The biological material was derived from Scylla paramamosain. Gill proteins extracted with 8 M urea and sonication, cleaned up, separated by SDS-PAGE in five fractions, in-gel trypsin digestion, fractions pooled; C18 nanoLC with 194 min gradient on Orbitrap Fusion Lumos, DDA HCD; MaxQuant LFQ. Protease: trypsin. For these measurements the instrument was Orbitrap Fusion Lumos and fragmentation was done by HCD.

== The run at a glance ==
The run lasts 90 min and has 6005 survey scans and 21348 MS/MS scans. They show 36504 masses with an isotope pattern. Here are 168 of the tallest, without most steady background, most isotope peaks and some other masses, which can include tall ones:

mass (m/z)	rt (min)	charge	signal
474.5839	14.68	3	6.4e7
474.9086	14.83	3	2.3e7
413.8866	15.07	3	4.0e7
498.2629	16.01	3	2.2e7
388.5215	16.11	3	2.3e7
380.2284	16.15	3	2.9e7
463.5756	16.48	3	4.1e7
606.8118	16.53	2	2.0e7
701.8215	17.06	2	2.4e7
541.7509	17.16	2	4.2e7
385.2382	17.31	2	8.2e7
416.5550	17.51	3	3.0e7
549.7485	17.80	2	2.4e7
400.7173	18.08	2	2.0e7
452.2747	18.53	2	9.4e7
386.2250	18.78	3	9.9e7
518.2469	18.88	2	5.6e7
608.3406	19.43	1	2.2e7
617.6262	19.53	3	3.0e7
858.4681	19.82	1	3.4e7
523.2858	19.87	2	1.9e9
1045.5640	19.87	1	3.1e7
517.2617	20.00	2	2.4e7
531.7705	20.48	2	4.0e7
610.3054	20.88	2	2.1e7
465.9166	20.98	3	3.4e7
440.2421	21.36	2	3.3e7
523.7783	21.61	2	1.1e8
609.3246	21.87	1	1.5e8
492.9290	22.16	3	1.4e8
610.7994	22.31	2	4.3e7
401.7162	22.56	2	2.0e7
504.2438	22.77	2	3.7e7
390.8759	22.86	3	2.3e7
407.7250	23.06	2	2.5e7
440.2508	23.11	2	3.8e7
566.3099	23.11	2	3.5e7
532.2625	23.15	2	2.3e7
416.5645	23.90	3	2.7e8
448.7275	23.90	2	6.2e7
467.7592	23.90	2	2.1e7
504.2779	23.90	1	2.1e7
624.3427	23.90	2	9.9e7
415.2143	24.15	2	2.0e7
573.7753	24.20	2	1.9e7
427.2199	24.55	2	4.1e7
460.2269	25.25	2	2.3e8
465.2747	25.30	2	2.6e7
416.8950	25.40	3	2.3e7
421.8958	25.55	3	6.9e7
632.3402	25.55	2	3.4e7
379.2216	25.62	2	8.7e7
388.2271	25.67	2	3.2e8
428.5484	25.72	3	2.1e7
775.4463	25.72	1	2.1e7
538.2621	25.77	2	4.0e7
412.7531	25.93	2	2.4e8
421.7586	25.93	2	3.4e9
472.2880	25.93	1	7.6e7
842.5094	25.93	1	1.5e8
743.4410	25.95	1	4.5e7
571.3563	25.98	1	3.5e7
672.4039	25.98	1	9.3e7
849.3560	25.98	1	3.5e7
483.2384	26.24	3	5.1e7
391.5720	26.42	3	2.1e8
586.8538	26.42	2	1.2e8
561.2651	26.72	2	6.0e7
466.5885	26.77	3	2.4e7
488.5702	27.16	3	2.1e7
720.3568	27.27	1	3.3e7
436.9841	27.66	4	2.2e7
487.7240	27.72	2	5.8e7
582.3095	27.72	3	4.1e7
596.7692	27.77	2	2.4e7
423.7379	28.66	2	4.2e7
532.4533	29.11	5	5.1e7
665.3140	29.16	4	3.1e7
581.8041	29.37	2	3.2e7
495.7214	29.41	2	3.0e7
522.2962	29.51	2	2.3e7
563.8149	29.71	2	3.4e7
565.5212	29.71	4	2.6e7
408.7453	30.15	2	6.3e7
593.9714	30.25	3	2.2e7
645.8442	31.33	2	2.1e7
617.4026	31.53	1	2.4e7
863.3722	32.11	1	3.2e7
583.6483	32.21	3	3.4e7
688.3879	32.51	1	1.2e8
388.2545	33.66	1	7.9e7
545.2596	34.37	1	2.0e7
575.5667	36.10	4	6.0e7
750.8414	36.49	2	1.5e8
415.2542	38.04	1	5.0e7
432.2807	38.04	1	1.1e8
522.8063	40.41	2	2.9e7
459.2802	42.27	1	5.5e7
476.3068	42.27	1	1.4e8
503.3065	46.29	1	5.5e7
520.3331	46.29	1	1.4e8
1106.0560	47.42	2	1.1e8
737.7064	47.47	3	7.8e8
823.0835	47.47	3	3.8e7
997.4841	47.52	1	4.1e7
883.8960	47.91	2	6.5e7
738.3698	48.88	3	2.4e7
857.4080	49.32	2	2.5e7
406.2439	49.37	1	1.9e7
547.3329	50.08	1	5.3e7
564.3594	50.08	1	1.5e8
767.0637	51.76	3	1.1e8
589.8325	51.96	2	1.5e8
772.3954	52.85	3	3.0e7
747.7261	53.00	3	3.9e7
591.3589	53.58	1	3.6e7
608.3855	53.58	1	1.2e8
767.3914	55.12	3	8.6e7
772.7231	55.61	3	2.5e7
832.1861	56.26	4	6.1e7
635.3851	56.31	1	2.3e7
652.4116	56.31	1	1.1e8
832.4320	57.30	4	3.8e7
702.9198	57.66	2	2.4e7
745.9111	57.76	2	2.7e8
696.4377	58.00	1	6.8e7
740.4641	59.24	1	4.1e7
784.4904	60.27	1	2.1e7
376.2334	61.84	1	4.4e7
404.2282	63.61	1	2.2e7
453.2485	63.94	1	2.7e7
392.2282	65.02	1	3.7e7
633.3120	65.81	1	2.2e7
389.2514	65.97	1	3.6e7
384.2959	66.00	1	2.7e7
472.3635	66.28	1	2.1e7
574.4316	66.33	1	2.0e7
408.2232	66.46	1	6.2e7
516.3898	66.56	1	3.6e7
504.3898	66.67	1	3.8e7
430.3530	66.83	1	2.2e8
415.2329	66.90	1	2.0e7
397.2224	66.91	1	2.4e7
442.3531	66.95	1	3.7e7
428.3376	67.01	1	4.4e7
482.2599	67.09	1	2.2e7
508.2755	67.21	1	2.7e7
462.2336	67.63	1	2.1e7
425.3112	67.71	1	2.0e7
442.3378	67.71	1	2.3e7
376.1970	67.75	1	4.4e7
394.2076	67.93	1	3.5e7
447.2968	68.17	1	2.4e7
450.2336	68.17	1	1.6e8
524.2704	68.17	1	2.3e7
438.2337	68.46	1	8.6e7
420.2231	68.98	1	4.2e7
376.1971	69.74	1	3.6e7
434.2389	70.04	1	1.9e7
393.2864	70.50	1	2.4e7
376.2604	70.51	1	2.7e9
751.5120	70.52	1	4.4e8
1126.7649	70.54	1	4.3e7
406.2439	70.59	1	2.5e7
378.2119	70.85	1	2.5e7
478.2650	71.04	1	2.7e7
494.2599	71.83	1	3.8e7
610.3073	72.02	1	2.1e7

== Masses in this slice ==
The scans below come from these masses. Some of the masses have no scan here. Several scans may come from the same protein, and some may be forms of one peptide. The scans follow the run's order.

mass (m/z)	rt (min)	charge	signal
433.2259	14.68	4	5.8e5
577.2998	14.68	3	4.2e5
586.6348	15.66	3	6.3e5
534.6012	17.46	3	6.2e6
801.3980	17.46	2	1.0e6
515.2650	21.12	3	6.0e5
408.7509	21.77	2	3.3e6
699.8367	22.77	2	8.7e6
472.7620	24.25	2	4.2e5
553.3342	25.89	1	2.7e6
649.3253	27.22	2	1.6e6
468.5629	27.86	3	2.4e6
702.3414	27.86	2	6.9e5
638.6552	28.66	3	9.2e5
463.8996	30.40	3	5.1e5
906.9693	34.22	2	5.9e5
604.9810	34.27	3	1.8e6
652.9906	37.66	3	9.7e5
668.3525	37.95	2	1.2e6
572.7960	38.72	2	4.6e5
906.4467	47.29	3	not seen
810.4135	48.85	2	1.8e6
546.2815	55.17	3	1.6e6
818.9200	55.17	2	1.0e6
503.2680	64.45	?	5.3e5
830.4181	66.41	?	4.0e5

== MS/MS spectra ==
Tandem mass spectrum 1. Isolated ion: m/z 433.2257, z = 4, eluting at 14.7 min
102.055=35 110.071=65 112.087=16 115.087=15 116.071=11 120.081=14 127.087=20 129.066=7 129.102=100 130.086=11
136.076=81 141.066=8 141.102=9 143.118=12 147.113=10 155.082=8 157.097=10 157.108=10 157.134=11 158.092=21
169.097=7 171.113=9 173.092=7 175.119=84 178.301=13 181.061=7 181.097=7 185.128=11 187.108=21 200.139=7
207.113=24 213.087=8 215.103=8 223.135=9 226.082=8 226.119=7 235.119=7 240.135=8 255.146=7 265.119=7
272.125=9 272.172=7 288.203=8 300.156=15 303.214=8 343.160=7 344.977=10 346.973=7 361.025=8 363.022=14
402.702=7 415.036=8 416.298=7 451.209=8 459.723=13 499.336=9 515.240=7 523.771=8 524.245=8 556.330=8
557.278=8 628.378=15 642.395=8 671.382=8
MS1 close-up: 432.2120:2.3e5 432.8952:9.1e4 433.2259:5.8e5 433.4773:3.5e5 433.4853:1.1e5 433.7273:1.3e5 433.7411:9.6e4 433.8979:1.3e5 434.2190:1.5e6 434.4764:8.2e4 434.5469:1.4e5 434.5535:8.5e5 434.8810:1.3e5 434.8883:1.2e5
Putative peptide: LADVGVENTEENRRK, probability 90%
Assigned peaks:
* 102.055 = imm. E
* 112.087 = imm. R-NH3
* 129.102 = y1-H2O
* 130.086 = y1-NH3
* 147.113 = y1
* 157.134 = a2
* 185.128 = b2
* 300.156 = b3
* 303.214 = y2
* 523.771 = y8++
* 556.330 = y4-NH3

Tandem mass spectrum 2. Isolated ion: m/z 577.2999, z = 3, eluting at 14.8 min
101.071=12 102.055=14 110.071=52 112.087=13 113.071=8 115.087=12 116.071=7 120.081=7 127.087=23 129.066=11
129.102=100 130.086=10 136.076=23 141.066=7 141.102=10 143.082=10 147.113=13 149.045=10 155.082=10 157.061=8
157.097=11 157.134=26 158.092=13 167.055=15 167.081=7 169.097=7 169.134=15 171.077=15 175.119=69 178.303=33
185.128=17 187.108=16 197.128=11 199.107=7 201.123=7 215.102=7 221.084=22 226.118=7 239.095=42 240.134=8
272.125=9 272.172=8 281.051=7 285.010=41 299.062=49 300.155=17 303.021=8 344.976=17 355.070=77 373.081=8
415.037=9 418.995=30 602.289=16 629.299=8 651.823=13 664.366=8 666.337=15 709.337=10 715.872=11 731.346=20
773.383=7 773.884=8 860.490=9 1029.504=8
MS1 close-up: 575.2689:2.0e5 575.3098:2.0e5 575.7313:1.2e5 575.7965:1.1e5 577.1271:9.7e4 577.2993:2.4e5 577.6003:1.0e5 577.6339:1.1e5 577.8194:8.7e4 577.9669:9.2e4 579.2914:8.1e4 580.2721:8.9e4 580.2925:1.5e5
The same neutral mass as scan 1, at another charge and at about the same time. The peaks in common include that scan's b2, b3 and y1.
Putative peptide: LADVGVENTEENRRK, probability 90%
Assigned peaks:
* 102.055 = imm. E
* 112.087 = imm. R-NH3
* 129.102 = y1-H2O
* 130.086 = y1-NH3
* 147.113 = y1
* 157.134 = a2
* 185.128 = b2
* 300.155 = b3
* 666.337 = y11++
* 715.872 = y12++
* 773.383 = y13++
* 773.884 = y13++ isotope
* 1029.504 = y8-NH3

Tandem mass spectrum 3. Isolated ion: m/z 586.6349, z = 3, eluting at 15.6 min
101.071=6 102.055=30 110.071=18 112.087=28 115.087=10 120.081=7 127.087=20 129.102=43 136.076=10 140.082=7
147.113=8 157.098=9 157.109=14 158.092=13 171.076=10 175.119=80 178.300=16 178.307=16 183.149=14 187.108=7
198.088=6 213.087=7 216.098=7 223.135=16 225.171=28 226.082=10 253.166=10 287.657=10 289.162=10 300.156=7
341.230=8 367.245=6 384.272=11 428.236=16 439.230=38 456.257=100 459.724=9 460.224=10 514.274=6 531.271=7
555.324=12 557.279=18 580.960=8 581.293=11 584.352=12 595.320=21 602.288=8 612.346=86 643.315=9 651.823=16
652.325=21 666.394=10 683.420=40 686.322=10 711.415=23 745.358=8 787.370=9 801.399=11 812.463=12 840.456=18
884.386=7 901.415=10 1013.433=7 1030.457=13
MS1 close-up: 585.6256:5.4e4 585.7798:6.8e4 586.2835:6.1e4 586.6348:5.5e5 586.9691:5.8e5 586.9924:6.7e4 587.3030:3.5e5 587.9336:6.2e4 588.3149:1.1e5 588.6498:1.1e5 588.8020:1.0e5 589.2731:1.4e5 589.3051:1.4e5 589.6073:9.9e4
Putative peptide: RLADVGVENTEENRR, probability 99%
Assigned peaks:
* 102.055 = imm. E
* 112.087 = imm. R-NH3
* 127.087 = b2-NH3++
* 129.102 = int VG-CO
* 157.098 = int VG
* 157.109 = y1-H2O
* 158.092 = y1-NH3
* 175.119 = y1
* 198.088 = int NT-H2O
* 216.098 = int NT
* 223.135 = y3++
* 253.166 = b2-NH3
* 287.657 = y4++
* 300.156 = int LAD
* 341.230 = b3
* 428.236 = y3-NH3
* 439.230 = b4-NH3
* 456.257 = b4
* 459.724 = y7++
* 460.224 = y7++ isotope
* 555.324 = b5
* 557.279 = y4-NH3
* 580.960 = prec-NH3+++
* 581.293 = prec-NH3+++ isotope
* 584.352 = a6
* 595.320 = b6-NH3
* 602.288 = y10++
* 612.346 = b6
* 643.315 = y11-NH3++
* 651.823 = y11++
* 652.325 = y11++ isotope
* 683.420 = a7
* 686.322 = y5-NH3
* 711.415 = b7
* 787.370 = y6-NH3
* 801.399 = y14++
* 812.463 = a8
* 840.456 = b8
* 901.415 = y7-NH3
* 1030.457 = y8-NH3

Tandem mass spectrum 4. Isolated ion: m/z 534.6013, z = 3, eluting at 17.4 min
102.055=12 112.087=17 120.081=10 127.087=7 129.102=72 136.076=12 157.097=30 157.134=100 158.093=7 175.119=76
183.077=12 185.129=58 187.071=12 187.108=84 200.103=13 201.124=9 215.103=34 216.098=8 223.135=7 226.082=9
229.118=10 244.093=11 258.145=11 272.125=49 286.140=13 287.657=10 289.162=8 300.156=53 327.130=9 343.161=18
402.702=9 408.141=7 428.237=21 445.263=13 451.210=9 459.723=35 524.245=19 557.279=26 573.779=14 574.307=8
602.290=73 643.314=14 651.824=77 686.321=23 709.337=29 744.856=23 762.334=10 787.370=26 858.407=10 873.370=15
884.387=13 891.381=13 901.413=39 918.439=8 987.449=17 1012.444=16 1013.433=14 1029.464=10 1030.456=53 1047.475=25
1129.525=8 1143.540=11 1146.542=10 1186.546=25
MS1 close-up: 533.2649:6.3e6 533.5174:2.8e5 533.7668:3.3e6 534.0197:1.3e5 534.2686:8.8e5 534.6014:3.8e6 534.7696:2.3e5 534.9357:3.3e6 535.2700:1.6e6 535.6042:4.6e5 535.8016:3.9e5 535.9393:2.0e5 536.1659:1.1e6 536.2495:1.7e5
Against scan 1, the neutral mass is about 128.09 Da lighter. Recurring here: that scan's b2 and b3. Shifted by that mass, divided by the ion's charge: that scan's y2 to 175.119 (y1 here), y8++ to 459.723 (y7++ here).
Putative peptide: LADVGVENTEENRR, probability 99%
Assigned peaks:
* 102.055 = imm. E
* 112.087 = imm. R-NH3
* 129.102 = int VG-CO
* 157.097 = int VG
* 157.134 = a2
* 158.093 = y1-NH3
* 175.119 = y1
* 185.129 = b2
* 187.071 = int AD
* 187.108 = int DV-CO
* 201.124 = int VE-CO
* 215.103 = int DV
* 216.098 = int NT
* 223.135 = y3++
* 226.082 = int EN-H2O
* 229.118 = int VE
* 244.093 = int EN
* 272.125 = int DVG
* 286.140 = int ADV
* 287.657 = y4++
* 300.156 = b3
* 343.161 = int VEN
* 402.702 = y6++
* 428.237 = y3-NH3
* 445.263 = y3
* 451.210 = y7-NH3++
* 459.723 = y7++
* 524.245 = y8++
* 557.279 = y4-NH3
* 573.779 = y9++
* 574.307 = y4
* 602.290 = y10++
* 643.314 = y11-NH3++
* 651.824 = y11++
* 686.321 = y5-NH3
* 709.337 = y12++
* 744.856 = y13++
* 787.370 = y6-NH3
* 901.413 = y7-NH3
* 918.439 = y7
* 1029.464 = y8-H2O
* 1030.456 = y8-NH3
* 1047.475 = y8
* 1129.525 = y9-NH3
* 1146.542 = y9
* 1186.546 = y10-NH3

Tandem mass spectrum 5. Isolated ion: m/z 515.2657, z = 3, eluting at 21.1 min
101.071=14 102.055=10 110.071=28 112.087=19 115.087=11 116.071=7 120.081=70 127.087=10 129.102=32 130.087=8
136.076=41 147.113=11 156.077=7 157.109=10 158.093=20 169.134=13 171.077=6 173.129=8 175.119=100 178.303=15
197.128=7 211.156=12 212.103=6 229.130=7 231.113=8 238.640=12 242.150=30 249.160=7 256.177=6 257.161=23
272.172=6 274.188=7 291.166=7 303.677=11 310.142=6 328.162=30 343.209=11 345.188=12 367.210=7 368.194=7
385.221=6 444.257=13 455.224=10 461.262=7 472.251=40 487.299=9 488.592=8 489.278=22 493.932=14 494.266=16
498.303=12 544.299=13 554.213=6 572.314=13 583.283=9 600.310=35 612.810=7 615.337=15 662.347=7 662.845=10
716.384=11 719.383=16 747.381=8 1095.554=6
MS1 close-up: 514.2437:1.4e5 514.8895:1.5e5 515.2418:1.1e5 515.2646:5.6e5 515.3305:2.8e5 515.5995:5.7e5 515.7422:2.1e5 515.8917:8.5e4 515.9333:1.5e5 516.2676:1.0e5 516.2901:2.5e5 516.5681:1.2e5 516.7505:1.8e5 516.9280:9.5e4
Putative peptide: RVSEQFTAM[+15.9949]FRR, probability 99%
Assigned peaks:
* 101.071 = imm. Q
* 102.055 = imm. E
* 112.087 = imm. R-NH3
* 120.081 = b2-NH3++
* 157.109 = y1-H2O
* 158.093 = y1-NH3
* 175.119 = y1
* 256.177 = b2
* 343.209 = b3
* 444.257 = a4
* 455.224 = b4-NH3
* 461.262 = y3-NH3
* 472.251 = b4
* 493.932 = prec-CH4SO+++
* 494.266 = prec-CH4SO+++ isotope
* 572.314 = a5
* 583.283 = b5-NH3
* 600.310 = b5
* 719.383 = a6
* 747.381 = b6

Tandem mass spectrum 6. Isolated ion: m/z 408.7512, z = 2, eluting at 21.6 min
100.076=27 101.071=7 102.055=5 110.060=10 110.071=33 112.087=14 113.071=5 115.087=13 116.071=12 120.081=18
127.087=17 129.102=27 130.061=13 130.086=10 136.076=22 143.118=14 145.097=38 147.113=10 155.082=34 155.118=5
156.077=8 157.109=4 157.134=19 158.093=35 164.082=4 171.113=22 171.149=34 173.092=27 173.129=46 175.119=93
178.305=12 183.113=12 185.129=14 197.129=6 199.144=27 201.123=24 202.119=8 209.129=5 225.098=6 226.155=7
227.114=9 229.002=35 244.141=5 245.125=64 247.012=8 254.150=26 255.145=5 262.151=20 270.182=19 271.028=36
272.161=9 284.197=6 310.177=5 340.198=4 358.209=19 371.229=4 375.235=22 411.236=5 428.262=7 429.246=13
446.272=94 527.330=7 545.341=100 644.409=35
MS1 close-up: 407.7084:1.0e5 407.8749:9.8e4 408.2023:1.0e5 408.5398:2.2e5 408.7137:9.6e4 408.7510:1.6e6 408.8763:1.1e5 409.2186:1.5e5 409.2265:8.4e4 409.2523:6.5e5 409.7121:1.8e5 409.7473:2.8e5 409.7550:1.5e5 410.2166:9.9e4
Putative peptide: ATVVALSR, probability 99%
Assigned peaks:
* 112.087 = imm. R-NH3
* 143.118 = int VA-CO
* 145.097 = a2
* 155.082 = b2-H2O
* 157.109 = y1-H2O
* 157.134 = int AL-CO
* 158.093 = y1-NH3
* 171.113 = int VA
* 171.149 = int VV-CO
* 173.092 = b2
* 173.129 = int TV-CO
* 175.119 = y1
* 183.113 = int TV-H2O
* 185.129 = int AL
* 199.144 = int VV
* 201.123 = int TV
* 244.141 = y2-H2O
* 245.125 = y2-NH3
* 254.150 = b3-H2O
* 262.151 = y2
* 270.182 = int VVA
* 272.161 = b3
* 284.197 = int VAL
* 358.209 = y3-NH3
* 371.229 = b4
* 375.235 = y3
* 428.262 = y4-H2O
* 429.246 = y4-NH3
* 446.272 = y4
* 527.330 = y5-H2O
* 545.341 = y5
* 644.409 = y6

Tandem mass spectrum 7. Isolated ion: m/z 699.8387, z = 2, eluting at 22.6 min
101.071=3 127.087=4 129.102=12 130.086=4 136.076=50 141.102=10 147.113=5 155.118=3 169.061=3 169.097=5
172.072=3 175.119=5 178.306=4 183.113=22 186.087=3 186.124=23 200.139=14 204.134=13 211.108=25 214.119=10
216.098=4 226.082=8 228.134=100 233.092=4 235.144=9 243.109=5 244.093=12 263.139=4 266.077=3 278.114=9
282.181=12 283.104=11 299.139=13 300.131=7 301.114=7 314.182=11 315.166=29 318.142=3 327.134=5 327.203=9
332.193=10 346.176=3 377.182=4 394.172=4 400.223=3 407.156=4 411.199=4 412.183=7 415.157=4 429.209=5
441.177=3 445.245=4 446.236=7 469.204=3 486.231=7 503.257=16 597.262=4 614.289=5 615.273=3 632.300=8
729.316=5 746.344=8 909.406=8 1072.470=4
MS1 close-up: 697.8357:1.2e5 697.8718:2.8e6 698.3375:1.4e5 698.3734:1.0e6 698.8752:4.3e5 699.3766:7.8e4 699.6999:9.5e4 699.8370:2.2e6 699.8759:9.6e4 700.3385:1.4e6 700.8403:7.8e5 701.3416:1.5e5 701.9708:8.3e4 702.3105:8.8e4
Putative peptide: INVYYNEGNQGK, probability 99%
Assigned peaks:
* 101.071 = imm. Q
* 129.102 = y1-H2O
* 130.086 = y1-NH3
* 136.076 = imm. Y
* 147.113 = y1
* 172.072 = int GN
* 186.087 = int QG
* 186.124 = y2-H2O
* 200.139 = a2
* 204.134 = y2
* 211.108 = b2-NH3
* 214.119 = int NV
* 216.098 = int NE-CO
* 226.082 = int NE-H2O
* 228.134 = b2
* 235.144 = int VY-CO
* 243.109 = int NQ
* 244.093 = int NE
* 263.139 = int VY
* 278.114 = int YN
* 283.104 = int NEG-H2O
* 299.139 = int YY-CO
* 300.131 = int GNQ
* 301.114 = int NEG
* 314.182 = y3-H2O
* 315.166 = y3-NH3
* 327.134 = int YY
* 327.203 = b3
* 332.193 = y3
* 377.182 = int NVY
* 407.156 = int YNE
* 415.157 = int NEGN
* 429.209 = y4-NH3
* 441.177 = int YYN
* 446.236 = y4
* 486.231 = y5-NH3
* 503.257 = y5
* 614.289 = y6-H2O
* 615.273 = y6-NH3
* 632.300 = y6
* 729.316 = y7-NH3
* 746.344 = y7
* 909.406 = y8
* 1072.470 = y9

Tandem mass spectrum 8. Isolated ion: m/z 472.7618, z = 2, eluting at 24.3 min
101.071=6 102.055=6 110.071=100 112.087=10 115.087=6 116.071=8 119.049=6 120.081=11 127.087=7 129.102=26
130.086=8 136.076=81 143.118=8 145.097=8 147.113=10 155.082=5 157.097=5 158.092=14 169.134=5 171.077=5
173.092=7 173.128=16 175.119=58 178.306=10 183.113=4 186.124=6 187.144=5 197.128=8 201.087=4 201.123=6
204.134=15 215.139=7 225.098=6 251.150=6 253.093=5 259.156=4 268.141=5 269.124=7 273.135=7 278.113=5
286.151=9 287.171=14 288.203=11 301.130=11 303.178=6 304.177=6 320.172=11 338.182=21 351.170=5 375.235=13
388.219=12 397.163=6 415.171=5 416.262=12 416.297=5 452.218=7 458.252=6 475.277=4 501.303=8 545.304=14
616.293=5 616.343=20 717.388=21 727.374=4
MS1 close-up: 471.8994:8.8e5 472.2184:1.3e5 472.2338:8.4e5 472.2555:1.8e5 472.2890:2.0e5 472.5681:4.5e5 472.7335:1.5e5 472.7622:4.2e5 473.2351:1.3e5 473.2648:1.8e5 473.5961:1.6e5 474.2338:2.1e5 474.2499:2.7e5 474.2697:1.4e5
Putative peptide: GGLTAELQR, probability 99%
Assigned peaks:
* 101.071 = imm. Q
* 102.055 = imm. E
* 112.087 = imm. R-NH3
* 158.092 = y1-NH3
* 175.119 = y1
* 286.151 = y2-NH3
* 303.178 = y2
* 416.262 = y3
* 545.304 = y4
* 616.343 = y5
* 717.388 = y6

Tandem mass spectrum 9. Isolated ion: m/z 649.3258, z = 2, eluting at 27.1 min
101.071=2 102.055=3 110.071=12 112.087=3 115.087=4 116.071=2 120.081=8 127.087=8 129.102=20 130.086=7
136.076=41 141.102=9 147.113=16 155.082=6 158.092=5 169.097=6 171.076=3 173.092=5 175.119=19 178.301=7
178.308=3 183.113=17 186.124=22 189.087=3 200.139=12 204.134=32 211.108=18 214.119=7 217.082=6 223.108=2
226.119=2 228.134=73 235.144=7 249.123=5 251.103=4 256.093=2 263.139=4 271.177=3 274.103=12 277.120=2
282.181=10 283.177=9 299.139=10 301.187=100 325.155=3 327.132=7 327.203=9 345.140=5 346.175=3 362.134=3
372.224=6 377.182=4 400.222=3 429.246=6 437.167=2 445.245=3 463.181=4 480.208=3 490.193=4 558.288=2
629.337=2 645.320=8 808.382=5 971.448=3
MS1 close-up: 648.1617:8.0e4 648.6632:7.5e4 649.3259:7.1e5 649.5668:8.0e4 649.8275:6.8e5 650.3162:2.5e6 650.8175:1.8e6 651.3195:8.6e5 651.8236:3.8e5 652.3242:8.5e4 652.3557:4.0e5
Putative peptide: INVYYSEGAPGK, probability 99%
Assigned peaks:
* 102.055 = imm. E
* 127.087 = int PG-CO
* 129.102 = y1-H2O
* 130.086 = y1-NH3
* 136.076 = imm. Y
* 141.102 = int AP-CO
* 147.113 = y1
* 155.082 = int PG
* 169.097 = int AP
* 186.124 = y2-H2O
* 189.087 = int SE-CO
* 200.139 = a2
* 204.134 = y2
* 211.108 = b2-NH3
* 214.119 = int NV
* 217.082 = int SE
* 223.108 = int YS-CO
* 226.119 = int GAP
* 228.134 = b2
* 235.144 = int VY-CO
* 251.103 = int YS
* 256.093 = int SEG-H2O
* 263.139 = int VY
* 274.103 = int SEG
* 283.177 = y3-H2O
* 299.139 = int YY-CO
* 301.187 = y3
* 327.132 = int YY
* 327.203 = b3
* 345.140 = int SEGA
* 372.224 = y4
* 377.182 = int NVY
* 429.246 = y5
* 437.167 = int YSEG
* 558.288 = y6
* 645.320 = y7
* 808.382 = y8
* 971.448 = y9

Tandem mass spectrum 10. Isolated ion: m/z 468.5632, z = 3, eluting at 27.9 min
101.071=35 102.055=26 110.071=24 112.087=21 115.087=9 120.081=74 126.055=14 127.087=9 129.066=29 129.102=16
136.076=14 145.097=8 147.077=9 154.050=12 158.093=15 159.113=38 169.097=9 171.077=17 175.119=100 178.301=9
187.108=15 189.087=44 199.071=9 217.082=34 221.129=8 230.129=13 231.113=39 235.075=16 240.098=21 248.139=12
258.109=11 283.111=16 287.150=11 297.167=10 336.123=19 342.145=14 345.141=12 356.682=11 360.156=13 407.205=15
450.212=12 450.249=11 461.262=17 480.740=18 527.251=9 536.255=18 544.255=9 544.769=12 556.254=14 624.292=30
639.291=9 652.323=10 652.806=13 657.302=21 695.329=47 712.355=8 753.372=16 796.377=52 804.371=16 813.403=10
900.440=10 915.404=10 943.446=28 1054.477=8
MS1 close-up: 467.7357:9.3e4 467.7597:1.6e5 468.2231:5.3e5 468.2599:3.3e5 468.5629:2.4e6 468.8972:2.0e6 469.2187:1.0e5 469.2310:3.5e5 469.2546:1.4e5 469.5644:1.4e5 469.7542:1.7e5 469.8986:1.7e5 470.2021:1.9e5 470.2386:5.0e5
Putative peptide: VSEQFTAM[+31.9898]FRR, probability 85%
Assigned peaks:
* 101.071 = imm. Q
* 102.055 = imm. E
* 112.087 = imm. R-NH3
* 120.081 = imm. F
* 158.093 = y1-NH3
* 159.113 = a2
* 169.097 = b2-H2O
* 175.119 = y1
* 187.108 = b2
* 189.087 = int SE-CO
* 199.071 = int SE-H2O
* 217.082 = int SE
* 235.075 = int AM[+31.9898]
* 240.098 = int EQ-H2O
* 258.109 = int EQ
* 336.123 = int TAM[+31.9898]
* 345.141 = int SEQ
* 356.682 = y5++
* 407.205 = y6++
* 461.262 = y3-NH3
* 480.740 = y7++
* 536.255 = y8-NH3++
* 544.769 = y8++
* 624.292 = y4-NH3
* 652.806 = y10++
* 695.329 = y5-NH3
* 712.355 = y5
* 796.377 = y6-NH3
* 813.403 = y6
* 943.446 = y7-NH3

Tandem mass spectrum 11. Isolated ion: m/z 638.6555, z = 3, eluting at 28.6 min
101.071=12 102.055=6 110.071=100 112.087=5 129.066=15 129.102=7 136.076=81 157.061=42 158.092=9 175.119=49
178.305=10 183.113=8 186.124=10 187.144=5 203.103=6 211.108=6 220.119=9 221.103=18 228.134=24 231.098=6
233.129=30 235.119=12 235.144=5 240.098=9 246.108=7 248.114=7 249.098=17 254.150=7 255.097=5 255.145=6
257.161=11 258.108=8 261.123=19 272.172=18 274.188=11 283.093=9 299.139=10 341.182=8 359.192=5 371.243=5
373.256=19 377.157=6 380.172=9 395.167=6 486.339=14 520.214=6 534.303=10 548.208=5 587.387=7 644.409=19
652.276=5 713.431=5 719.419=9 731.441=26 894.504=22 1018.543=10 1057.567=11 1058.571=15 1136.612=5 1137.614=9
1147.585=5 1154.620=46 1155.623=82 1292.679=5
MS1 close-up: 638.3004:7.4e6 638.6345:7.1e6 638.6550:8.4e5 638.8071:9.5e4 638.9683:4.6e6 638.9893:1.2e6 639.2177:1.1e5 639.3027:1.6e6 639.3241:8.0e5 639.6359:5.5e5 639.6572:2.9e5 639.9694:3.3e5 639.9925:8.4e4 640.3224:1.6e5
Compared with scan 7, the neutral mass is about 515.28 Da heavier. Recurring here: scan 7's b2. Shifted by that mass: that scan's y2 to 719.419 (y6 here), y5 to 1018.543 (y9 here), y6 to 1147.585 (y10 here).
Putative peptide: INVYYNEGNQGKYVPR, probability 99%
Assigned peaks:
* 101.071 = imm. Q
* 102.055 = imm. E
* 112.087 = imm. R-NH3
* 136.076 = imm. Y
* 158.092 = y1-NH3
* 175.119 = y1
* 186.124 = y3++
* 211.108 = b2-NH3
* 228.134 = b2
* 255.145 = y2-NH3
* 272.172 = y2
* 371.243 = y3
* 534.303 = y4
* 719.419 = y6
* 1018.543 = y9
* 1147.585 = y10

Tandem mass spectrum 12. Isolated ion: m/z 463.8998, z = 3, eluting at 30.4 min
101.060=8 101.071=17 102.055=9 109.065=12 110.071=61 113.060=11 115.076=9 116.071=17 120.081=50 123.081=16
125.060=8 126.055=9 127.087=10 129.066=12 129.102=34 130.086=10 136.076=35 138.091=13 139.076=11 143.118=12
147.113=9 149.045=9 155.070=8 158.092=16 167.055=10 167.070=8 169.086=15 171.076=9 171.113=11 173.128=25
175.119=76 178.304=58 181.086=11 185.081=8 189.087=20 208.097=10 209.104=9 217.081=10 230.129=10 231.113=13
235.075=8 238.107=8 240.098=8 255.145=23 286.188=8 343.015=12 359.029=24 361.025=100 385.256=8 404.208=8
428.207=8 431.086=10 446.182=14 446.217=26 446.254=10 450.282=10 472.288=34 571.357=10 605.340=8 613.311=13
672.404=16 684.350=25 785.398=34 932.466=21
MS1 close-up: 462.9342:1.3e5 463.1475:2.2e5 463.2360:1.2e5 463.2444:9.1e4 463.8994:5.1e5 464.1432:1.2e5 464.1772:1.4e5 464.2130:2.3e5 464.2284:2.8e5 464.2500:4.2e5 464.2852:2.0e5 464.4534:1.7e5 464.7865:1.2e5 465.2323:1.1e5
Putative peptide: ISEQFTAM[+31.9898]FKR, probability 90%
Assigned peaks:
* 101.071 = imm. Q
* 102.055 = imm. E
* 120.081 = imm. F
* 158.092 = y1-NH3
* 173.128 = a2
* 175.119 = y1
* 286.188 = y2-NH3
* 450.282 = y3
* 613.311 = y4
* 684.350 = y5
* 785.398 = y6
* 932.466 = y7

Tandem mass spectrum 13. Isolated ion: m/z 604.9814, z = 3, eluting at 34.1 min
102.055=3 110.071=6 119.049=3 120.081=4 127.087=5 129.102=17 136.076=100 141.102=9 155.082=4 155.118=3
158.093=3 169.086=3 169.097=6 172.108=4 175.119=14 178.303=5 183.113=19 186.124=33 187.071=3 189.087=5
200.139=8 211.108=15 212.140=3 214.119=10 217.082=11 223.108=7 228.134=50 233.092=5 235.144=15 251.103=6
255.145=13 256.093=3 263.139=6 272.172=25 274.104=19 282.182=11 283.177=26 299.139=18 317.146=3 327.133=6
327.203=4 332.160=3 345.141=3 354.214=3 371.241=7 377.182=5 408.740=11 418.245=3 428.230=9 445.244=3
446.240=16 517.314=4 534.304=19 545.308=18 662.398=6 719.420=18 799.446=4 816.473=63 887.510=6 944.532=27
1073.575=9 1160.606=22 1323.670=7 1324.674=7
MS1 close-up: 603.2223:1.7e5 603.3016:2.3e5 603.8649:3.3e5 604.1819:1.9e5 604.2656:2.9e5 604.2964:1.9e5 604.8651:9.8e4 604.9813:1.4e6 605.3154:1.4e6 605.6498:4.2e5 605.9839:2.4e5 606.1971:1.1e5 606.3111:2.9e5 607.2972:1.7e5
Relative to scan 9, the neutral mass is about 515.29 Da heavier. Recurring here: that scan's b2 and b3. Moved by the same mass: that scan's y1 to 662.398 (y5 here), y2 to 719.420 (y6 here), y3 to 816.473 (y7 here), y4 to 887.510 (y8 here), y5 to 944.532 (y9 here).
Putative peptide: INVYYSEGAPGKYVPR, probability 99%
Assigned peaks:
* 102.055 = imm. E
* 127.087 = int PG-CO
* 136.076 = imm. Y
* 141.102 = int AP-CO
* 155.082 = int PG
* 158.093 = y1-NH3
* 169.097 = int AP
* 175.119 = y1
* 186.124 = y3++
* 187.071 = int EG
* 189.087 = int SE-CO
* 200.139 = a2
* 211.108 = b2-NH3
* 214.119 = int NV
* 217.082 = int SE
* 223.108 = int YS-CO
* 228.134 = b2
* 233.092 = int YS-H2O
* 235.144 = int VY-CO
* 251.103 = int YS
* 255.145 = y2-NH3
* 256.093 = int SEG-H2O
* 263.139 = int VY
* 272.172 = y2
* 274.104 = int SEG
* 283.177 = int PGK
* 299.139 = int YY-CO
* 327.133 = int YY
* 327.203 = b3
* 345.141 = int SEGA
* 354.214 = y3-NH3
* 371.241 = y3
* 377.182 = int NVY
* 408.740 = y7++
* 446.240 = int PGKY
* 534.304 = y4
* 545.308 = int PGKYV
* 662.398 = y5
* 719.420 = y6
* 799.446 = y7-NH3
* 816.473 = y7
* 887.510 = y8
* 944.532 = y9
* 1073.575 = y10
* 1160.606 = y11
* 1323.670 = y12
* 1324.674 = y12 isotope

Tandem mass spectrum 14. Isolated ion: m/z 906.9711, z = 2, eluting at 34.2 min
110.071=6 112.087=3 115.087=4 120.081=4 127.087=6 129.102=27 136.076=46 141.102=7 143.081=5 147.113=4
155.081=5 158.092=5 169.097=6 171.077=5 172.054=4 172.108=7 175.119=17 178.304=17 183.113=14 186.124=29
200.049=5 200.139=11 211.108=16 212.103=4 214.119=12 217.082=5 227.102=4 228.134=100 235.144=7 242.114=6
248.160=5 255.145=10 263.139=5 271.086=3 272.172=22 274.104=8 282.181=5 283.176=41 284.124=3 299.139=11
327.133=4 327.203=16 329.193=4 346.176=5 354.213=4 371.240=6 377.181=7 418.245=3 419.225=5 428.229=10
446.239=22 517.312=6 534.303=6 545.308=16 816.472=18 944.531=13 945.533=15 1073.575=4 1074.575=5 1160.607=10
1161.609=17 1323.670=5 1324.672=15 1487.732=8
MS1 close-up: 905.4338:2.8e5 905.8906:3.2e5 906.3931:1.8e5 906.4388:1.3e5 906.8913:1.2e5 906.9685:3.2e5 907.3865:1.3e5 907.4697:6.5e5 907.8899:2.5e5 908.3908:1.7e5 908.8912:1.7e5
The same neutral mass as scan 13, at another charge and at about the same time. Shared peaks include that scan's y2, y3, y4, y7, y9, y10, y11 and y12.
Putative peptide: INVYYSEGAPGKYVPR, probability 99%
Assigned peaks:
* 112.087 = imm. R-NH3
* 127.087 = int PG-CO
* 136.076 = imm. Y
* 141.102 = int AP-CO
* 155.081 = int PG
* 158.092 = y1-NH3
* 169.097 = int AP
* 175.119 = y1
* 186.124 = int GK
* 200.139 = a2
* 211.108 = b2-NH3
* 214.119 = int NV
* 217.082 = int SE
* 228.134 = b2
* 235.144 = int VY-CO
* 255.145 = y2-NH3
* 263.139 = int VY
* 272.172 = y2
* 274.104 = int SEG
* 283.176 = int PGK
* 299.139 = int YY-CO
* 327.133 = int YY
* 327.203 = b3
* 354.213 = y3-NH3
* 371.240 = y3
* 377.181 = int NVY
* 446.239 = int PGKY
* 534.303 = y4
* 545.308 = int PGKYV
* 816.472 = y7
* 944.531 = y9
* 945.533 = y9 isotope
* 1073.575 = y10
* 1074.575 = y10 isotope
* 1160.607 = y11
* 1323.670 = y12

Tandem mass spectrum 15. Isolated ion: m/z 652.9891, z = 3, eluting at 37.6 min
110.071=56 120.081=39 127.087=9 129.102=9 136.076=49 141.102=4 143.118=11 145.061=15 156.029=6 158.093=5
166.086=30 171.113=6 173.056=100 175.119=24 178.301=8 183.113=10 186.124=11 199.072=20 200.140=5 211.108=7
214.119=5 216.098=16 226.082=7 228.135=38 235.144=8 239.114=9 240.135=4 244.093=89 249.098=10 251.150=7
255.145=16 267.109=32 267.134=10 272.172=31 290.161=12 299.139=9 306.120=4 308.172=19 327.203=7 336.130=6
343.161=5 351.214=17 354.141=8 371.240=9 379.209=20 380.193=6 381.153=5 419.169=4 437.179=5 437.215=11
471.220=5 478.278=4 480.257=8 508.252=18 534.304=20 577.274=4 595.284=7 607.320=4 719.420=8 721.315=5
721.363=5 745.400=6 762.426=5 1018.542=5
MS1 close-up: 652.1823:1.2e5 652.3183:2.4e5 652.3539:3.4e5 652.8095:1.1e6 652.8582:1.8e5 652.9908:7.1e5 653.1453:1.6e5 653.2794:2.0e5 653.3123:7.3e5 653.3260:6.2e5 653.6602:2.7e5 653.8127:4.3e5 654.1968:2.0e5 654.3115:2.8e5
Putative peptide: INVYYNEGNQGK[+43.0058]YVPR, probability 35%
Assigned peaks:
* 136.076 = imm. Y
* 158.093 = y1-NH3
* 175.119 = y1
* 186.124 = y3++
* 200.140 = a2
* 211.108 = b2-NH3
* 228.135 = b2
* 255.145 = y2-NH3
* 272.172 = y2
* 327.203 = b3
* 371.240 = y3
* 534.304 = y4
* 745.400 = y6-NH3
* 762.426 = y6

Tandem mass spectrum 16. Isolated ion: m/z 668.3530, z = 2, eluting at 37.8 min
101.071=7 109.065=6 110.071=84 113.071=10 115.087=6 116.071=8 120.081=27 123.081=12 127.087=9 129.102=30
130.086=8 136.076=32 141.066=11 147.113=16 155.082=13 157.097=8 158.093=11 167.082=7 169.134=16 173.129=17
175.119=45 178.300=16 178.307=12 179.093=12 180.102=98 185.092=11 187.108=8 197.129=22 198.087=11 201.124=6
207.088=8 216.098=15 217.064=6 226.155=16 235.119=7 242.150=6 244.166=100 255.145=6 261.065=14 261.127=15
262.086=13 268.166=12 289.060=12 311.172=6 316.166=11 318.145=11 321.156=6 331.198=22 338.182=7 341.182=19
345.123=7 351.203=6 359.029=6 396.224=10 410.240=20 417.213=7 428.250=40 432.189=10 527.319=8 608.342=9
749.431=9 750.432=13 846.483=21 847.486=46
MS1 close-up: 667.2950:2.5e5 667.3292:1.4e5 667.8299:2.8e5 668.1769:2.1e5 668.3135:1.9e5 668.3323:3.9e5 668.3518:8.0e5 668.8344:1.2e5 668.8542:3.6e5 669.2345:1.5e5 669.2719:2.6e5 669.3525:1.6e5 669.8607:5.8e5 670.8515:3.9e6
Putative peptide: IM[+15.9949]NTFSVVPSPK, probability 90%
Assigned peaks:
* 120.081 = imm. F
* 129.102 = y1-H2O
* 130.086 = y1-NH3
* 147.113 = y1
* 197.129 = b2-CH4SO
* 226.155 = y2-H2O
* 244.166 = y2
* 261.127 = b2
* 311.172 = b3-CH4SO
* 331.198 = y3
* 410.240 = y4-H2O
* 428.250 = y4
* 527.319 = y5

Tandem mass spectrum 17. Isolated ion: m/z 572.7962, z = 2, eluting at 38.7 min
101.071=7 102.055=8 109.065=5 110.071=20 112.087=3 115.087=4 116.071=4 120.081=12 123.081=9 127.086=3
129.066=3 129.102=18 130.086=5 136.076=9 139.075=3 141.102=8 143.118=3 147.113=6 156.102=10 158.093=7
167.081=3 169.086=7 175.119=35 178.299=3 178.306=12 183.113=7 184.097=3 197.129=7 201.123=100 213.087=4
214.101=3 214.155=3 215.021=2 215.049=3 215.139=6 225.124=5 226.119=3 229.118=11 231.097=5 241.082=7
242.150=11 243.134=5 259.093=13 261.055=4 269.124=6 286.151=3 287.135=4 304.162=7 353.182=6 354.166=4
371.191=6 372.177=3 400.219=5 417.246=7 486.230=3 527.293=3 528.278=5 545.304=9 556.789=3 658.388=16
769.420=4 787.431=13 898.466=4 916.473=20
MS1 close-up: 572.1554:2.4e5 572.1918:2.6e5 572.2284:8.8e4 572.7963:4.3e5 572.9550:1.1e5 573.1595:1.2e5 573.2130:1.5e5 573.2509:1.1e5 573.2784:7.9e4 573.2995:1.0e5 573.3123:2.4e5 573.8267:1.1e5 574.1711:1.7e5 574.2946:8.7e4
Putative peptide: DIEELQLER, probability 99%
Assigned peaks:
* 101.071 = imm. Q
* 102.055 = imm. E
* 112.087 = imm. R-NH3
* 158.093 = y1-NH3
* 175.119 = y1
* 201.123 = a2
* 214.155 = int LQ-CO
* 215.139 = int IE-CO
* 225.124 = int IE-H2O
* 229.118 = b2
* 231.097 = int EE-CO
* 241.082 = int EE-H2O
* 242.150 = int LQ
* 243.134 = int IE
* 259.093 = int EE
* 286.151 = y2-H2O
* 287.135 = y2-NH3
* 304.162 = y2
* 353.182 = int ELQ-H2O
* 354.166 = int IEE-H2O
* 371.191 = int ELQ
* 372.177 = int IEE
* 400.219 = y3-NH3
* 417.246 = y3
* 527.293 = y4-H2O
* 528.278 = y4-NH3
* 545.304 = y4
* 658.388 = y5
* 769.420 = y6-H2O
* 787.431 = y6
* 898.466 = y7-H2O
* 916.473 = y7

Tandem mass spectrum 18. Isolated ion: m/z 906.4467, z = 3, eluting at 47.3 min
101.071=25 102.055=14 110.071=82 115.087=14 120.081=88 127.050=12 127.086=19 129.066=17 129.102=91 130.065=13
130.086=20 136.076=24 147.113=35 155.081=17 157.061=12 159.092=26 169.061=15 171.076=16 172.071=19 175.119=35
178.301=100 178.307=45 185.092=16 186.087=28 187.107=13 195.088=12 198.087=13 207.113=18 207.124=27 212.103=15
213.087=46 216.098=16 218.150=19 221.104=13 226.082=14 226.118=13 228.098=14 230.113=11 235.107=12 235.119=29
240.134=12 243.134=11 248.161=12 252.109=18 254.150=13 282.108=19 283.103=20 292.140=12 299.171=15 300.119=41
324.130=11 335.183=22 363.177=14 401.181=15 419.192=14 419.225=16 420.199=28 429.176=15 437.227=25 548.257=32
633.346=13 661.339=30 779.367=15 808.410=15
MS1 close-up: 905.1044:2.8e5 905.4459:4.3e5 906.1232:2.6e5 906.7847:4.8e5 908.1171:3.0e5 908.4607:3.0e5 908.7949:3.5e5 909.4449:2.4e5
Putative peptide: AGPHGQLFKPDSFVFGQSGAGNNWAK, probability 90%
Assigned peaks:
* 101.071 = a2
* 110.071 = imm. H
* 120.081 = imm. F
* 129.066 = b2
* 129.102 = y1-H2O
* 130.086 = y1-NH3
* 147.113 = y1
* 159.092 = imm. W
* 186.087 = int GAG
* 198.087 = int SGA-H2O
* 216.098 = int SGA
* 218.150 = y2
* 226.118 = b3
* 282.108 = int PDS-H2O
* 292.140 = int GPH
* 299.171 = int GQL
* 300.119 = int PDS
* 335.183 = a4
* 363.177 = b4
* 420.199 = b5
* 548.257 = b6
* 633.346 = a7
* 661.339 = b7
* 808.410 = b8

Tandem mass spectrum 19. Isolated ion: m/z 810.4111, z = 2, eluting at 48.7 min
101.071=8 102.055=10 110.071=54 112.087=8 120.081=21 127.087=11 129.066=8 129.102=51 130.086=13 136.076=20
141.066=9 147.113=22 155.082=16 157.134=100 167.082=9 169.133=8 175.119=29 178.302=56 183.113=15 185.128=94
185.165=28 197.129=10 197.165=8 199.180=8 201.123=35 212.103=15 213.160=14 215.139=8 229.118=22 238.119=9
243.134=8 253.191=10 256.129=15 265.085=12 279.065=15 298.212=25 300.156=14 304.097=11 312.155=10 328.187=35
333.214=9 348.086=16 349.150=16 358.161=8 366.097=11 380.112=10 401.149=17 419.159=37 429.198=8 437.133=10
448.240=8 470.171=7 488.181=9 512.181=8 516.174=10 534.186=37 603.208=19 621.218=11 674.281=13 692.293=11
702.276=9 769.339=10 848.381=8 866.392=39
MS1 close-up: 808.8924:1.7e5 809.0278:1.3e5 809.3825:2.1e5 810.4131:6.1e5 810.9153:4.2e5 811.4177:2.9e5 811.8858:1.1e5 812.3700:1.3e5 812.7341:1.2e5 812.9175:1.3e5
Putative peptide: AILVDLEPGTM[+31.9898]DSVK, probability 85%
Assigned peaks:
* 102.055 = imm. E
* 129.102 = y1-H2O
* 130.086 = y1-NH3
* 147.113 = y1
* 157.134 = a2
* 185.128 = b2
* 238.119 = int PGT-H2O
* 256.129 = int PGT
* 298.212 = b3
* 328.187 = int LVD
* 333.214 = y3
* 348.086 = int M[+31.9898]DS-H2O
* 358.161 = int DLE
* 366.097 = int M[+31.9898]DS
* 380.112 = int TM[+31.9898]D
* 419.159 = int PGTM[+31.9898]
* 437.133 = int GTM[+31.9898]D
* 448.240 = y4
* 534.186 = int PGTM[+31.9898]D
* 621.218 = int PGTM[+31.9898]DS
* 769.339 = y7
* 848.381 = y8-H2O
* 866.392 = y8

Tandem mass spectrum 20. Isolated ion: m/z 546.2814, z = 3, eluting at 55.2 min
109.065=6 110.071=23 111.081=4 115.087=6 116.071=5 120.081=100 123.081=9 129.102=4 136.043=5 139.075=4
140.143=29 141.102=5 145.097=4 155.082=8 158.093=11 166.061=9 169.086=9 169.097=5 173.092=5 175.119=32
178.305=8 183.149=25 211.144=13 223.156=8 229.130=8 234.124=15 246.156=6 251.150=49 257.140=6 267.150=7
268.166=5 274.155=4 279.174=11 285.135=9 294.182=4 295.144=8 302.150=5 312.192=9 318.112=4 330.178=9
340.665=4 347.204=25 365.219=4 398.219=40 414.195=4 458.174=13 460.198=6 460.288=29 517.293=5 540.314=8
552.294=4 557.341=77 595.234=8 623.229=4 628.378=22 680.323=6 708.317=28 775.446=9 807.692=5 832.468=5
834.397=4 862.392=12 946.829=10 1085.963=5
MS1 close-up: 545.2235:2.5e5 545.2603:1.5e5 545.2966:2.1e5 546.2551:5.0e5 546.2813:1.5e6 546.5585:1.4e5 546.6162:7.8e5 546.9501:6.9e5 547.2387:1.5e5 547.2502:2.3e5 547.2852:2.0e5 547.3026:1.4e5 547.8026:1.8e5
Putative peptide: unassigned

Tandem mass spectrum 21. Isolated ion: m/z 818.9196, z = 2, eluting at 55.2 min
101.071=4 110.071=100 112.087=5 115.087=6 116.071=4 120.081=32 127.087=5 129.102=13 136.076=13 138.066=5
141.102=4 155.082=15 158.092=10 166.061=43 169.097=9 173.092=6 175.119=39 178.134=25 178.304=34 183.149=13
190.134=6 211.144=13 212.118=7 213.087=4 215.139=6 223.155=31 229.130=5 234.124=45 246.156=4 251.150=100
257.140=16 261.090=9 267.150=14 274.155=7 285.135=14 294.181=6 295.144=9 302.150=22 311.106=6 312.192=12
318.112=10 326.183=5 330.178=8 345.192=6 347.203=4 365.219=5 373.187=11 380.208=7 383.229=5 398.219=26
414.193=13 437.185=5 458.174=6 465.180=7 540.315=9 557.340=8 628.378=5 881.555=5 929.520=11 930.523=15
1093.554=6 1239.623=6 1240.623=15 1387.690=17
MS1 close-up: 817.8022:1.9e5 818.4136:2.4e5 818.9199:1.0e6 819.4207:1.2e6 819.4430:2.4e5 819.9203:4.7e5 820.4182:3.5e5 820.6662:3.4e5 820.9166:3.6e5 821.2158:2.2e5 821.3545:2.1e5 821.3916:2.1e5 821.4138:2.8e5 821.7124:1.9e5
Putative peptide: LHFFM[+31.9898]PGFAPLTAR, probability 90%
Assigned peaks:
* 110.071 = imm. H
* 112.087 = imm. R-NH3
* 120.081 = imm. F
* 127.087 = int PG-CO
* 141.102 = int AP-CO
* 155.082 = int PG
* 158.092 = y1-NH3
* 169.097 = int AP
* 173.092 = int TA
* 175.119 = y1
* 183.149 = int PL-CO
* 211.144 = int PL
* 215.139 = int LT
* 223.155 = a2
* 229.130 = y2-NH3
* 246.156 = y2
* 251.150 = b2
* 257.140 = int HF-CO
* 261.090 = int M[+31.9898]P
* 267.150 = int FF-CO
* 285.135 = int HF
* 294.181 = int PLT-H2O
* 295.144 = int FF
* 302.150 = int PGF
* 311.106 = int FM[+31.9898]
* 312.192 = int PLT
* 318.112 = int M[+31.9898]PG
* 330.178 = y3-NH3
* 347.203 = y3
* 373.187 = int PGFA
* 380.208 = b3-H2O
* 383.229 = int APLT
* 398.219 = b3
* 458.174 = int FFM[+31.9898]
* 465.180 = int FM[+31.9898]PG
* 540.315 = y5-NH3
* 557.340 = y5
* 628.378 = y6
* 929.520 = y9
* 1239.623 = y11

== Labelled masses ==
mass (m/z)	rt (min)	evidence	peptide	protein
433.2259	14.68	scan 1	LADVGVENTEENRRK	Fructose-bisphosphate aldolase (A0AAW0UZ95)
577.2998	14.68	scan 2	LADVGVENTEENRRK	Fructose-bisphosphate aldolase (A0AAW0UZ95)
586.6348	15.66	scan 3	RLADVGVENTEENRR	Fructose-bisphosphate aldolase (A0AAW0UZ95)
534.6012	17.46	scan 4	LADVGVENTEENRR	Fructose-bisphosphate aldolase (A0AAW0UZ95)
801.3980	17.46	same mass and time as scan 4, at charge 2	LADVGVENTEENRR	Fructose-bisphosphate aldolase (A0AAW0UZ95)
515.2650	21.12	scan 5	RVSEQFTAM[+15.9949]FRR	Tubulin beta chain (A0AAW0V141)
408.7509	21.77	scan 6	ATVVALSR	Fructose-bisphosphate aldolase (A0AAW0UZ95)
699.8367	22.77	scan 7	INVYYNEGNQGK	Tubulin beta chain (A0AAW0V141)
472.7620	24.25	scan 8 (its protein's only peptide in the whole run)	GGLTAELQR	protein O-GlcNAcase (A0AAW0TCE3) (rests on one peptide)
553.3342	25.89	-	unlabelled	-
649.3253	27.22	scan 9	INVYYSEGAPGK	a variant or close relative of Tubulin beta chain (A0AAW0V141)
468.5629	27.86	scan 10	VSEQFTAM[+31.9898]FRR	Tubulin beta chain (A0AAW0V141)
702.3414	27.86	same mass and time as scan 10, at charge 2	VSEQFTAM[+31.9898]FRR	Tubulin beta chain (A0AAW0V141)
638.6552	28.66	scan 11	INVYYNEGNQGKYVPR	Tubulin beta chain (A0AAW0V141)
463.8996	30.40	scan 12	ISEQFTAM[+31.9898]FKR	a variant or close relative of Tubulin beta chain (A0AAW0V141)
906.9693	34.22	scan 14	INVYYSEGAPGKYVPR	a variant or close relative of Tubulin beta chain (A0AAW0V141)
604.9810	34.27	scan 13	INVYYSEGAPGKYVPR	a variant or close relative of Tubulin beta chain (A0AAW0V141)
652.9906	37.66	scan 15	INVYYNEGNQGK[+43.0058]YVPR (only a guess)	Tubulin beta chain (A0AAW0V141), if the peptide is right
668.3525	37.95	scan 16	IM[+15.9949]NTFSVVPSPK	Tubulin beta chain (A0AAW0V141)
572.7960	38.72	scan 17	DIEELQLER	a variant or close relative of Tubulin beta chain (A0AAW0V141)
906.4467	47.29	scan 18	AGPHGQLFKPDSFVFGQSGAGNNWAK	Tubulin beta chain (A0AAW0V141)
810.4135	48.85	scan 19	AILVDLEPGTM[+31.9898]DSVK	a variant or close relative of Tubulin beta chain (A0AAW0V141)
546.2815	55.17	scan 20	unlabelled	-
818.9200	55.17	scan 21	LHFFM[+31.9898]PGFAPLTAR	Tubulin beta chain (A0AAW0V141)
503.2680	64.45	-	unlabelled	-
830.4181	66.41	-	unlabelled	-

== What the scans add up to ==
- Scans 1, 2, 3, 4 and 6: 4 peptides of Fructose-bisphosphate aldolase (O3P69_001660, A0AAW0UZ95). These scans cover residues 43-58 and 252-259 of its 365 residues.
- Scans 5, 7, 9, 10, 11, 12, 13, 14, 16, 17, 18, 19 and 21: 12 peptides of Tubulin beta chain (O3P69_007050, A0AAW0V141) or of its close relatives. Scan 15 may belong here too.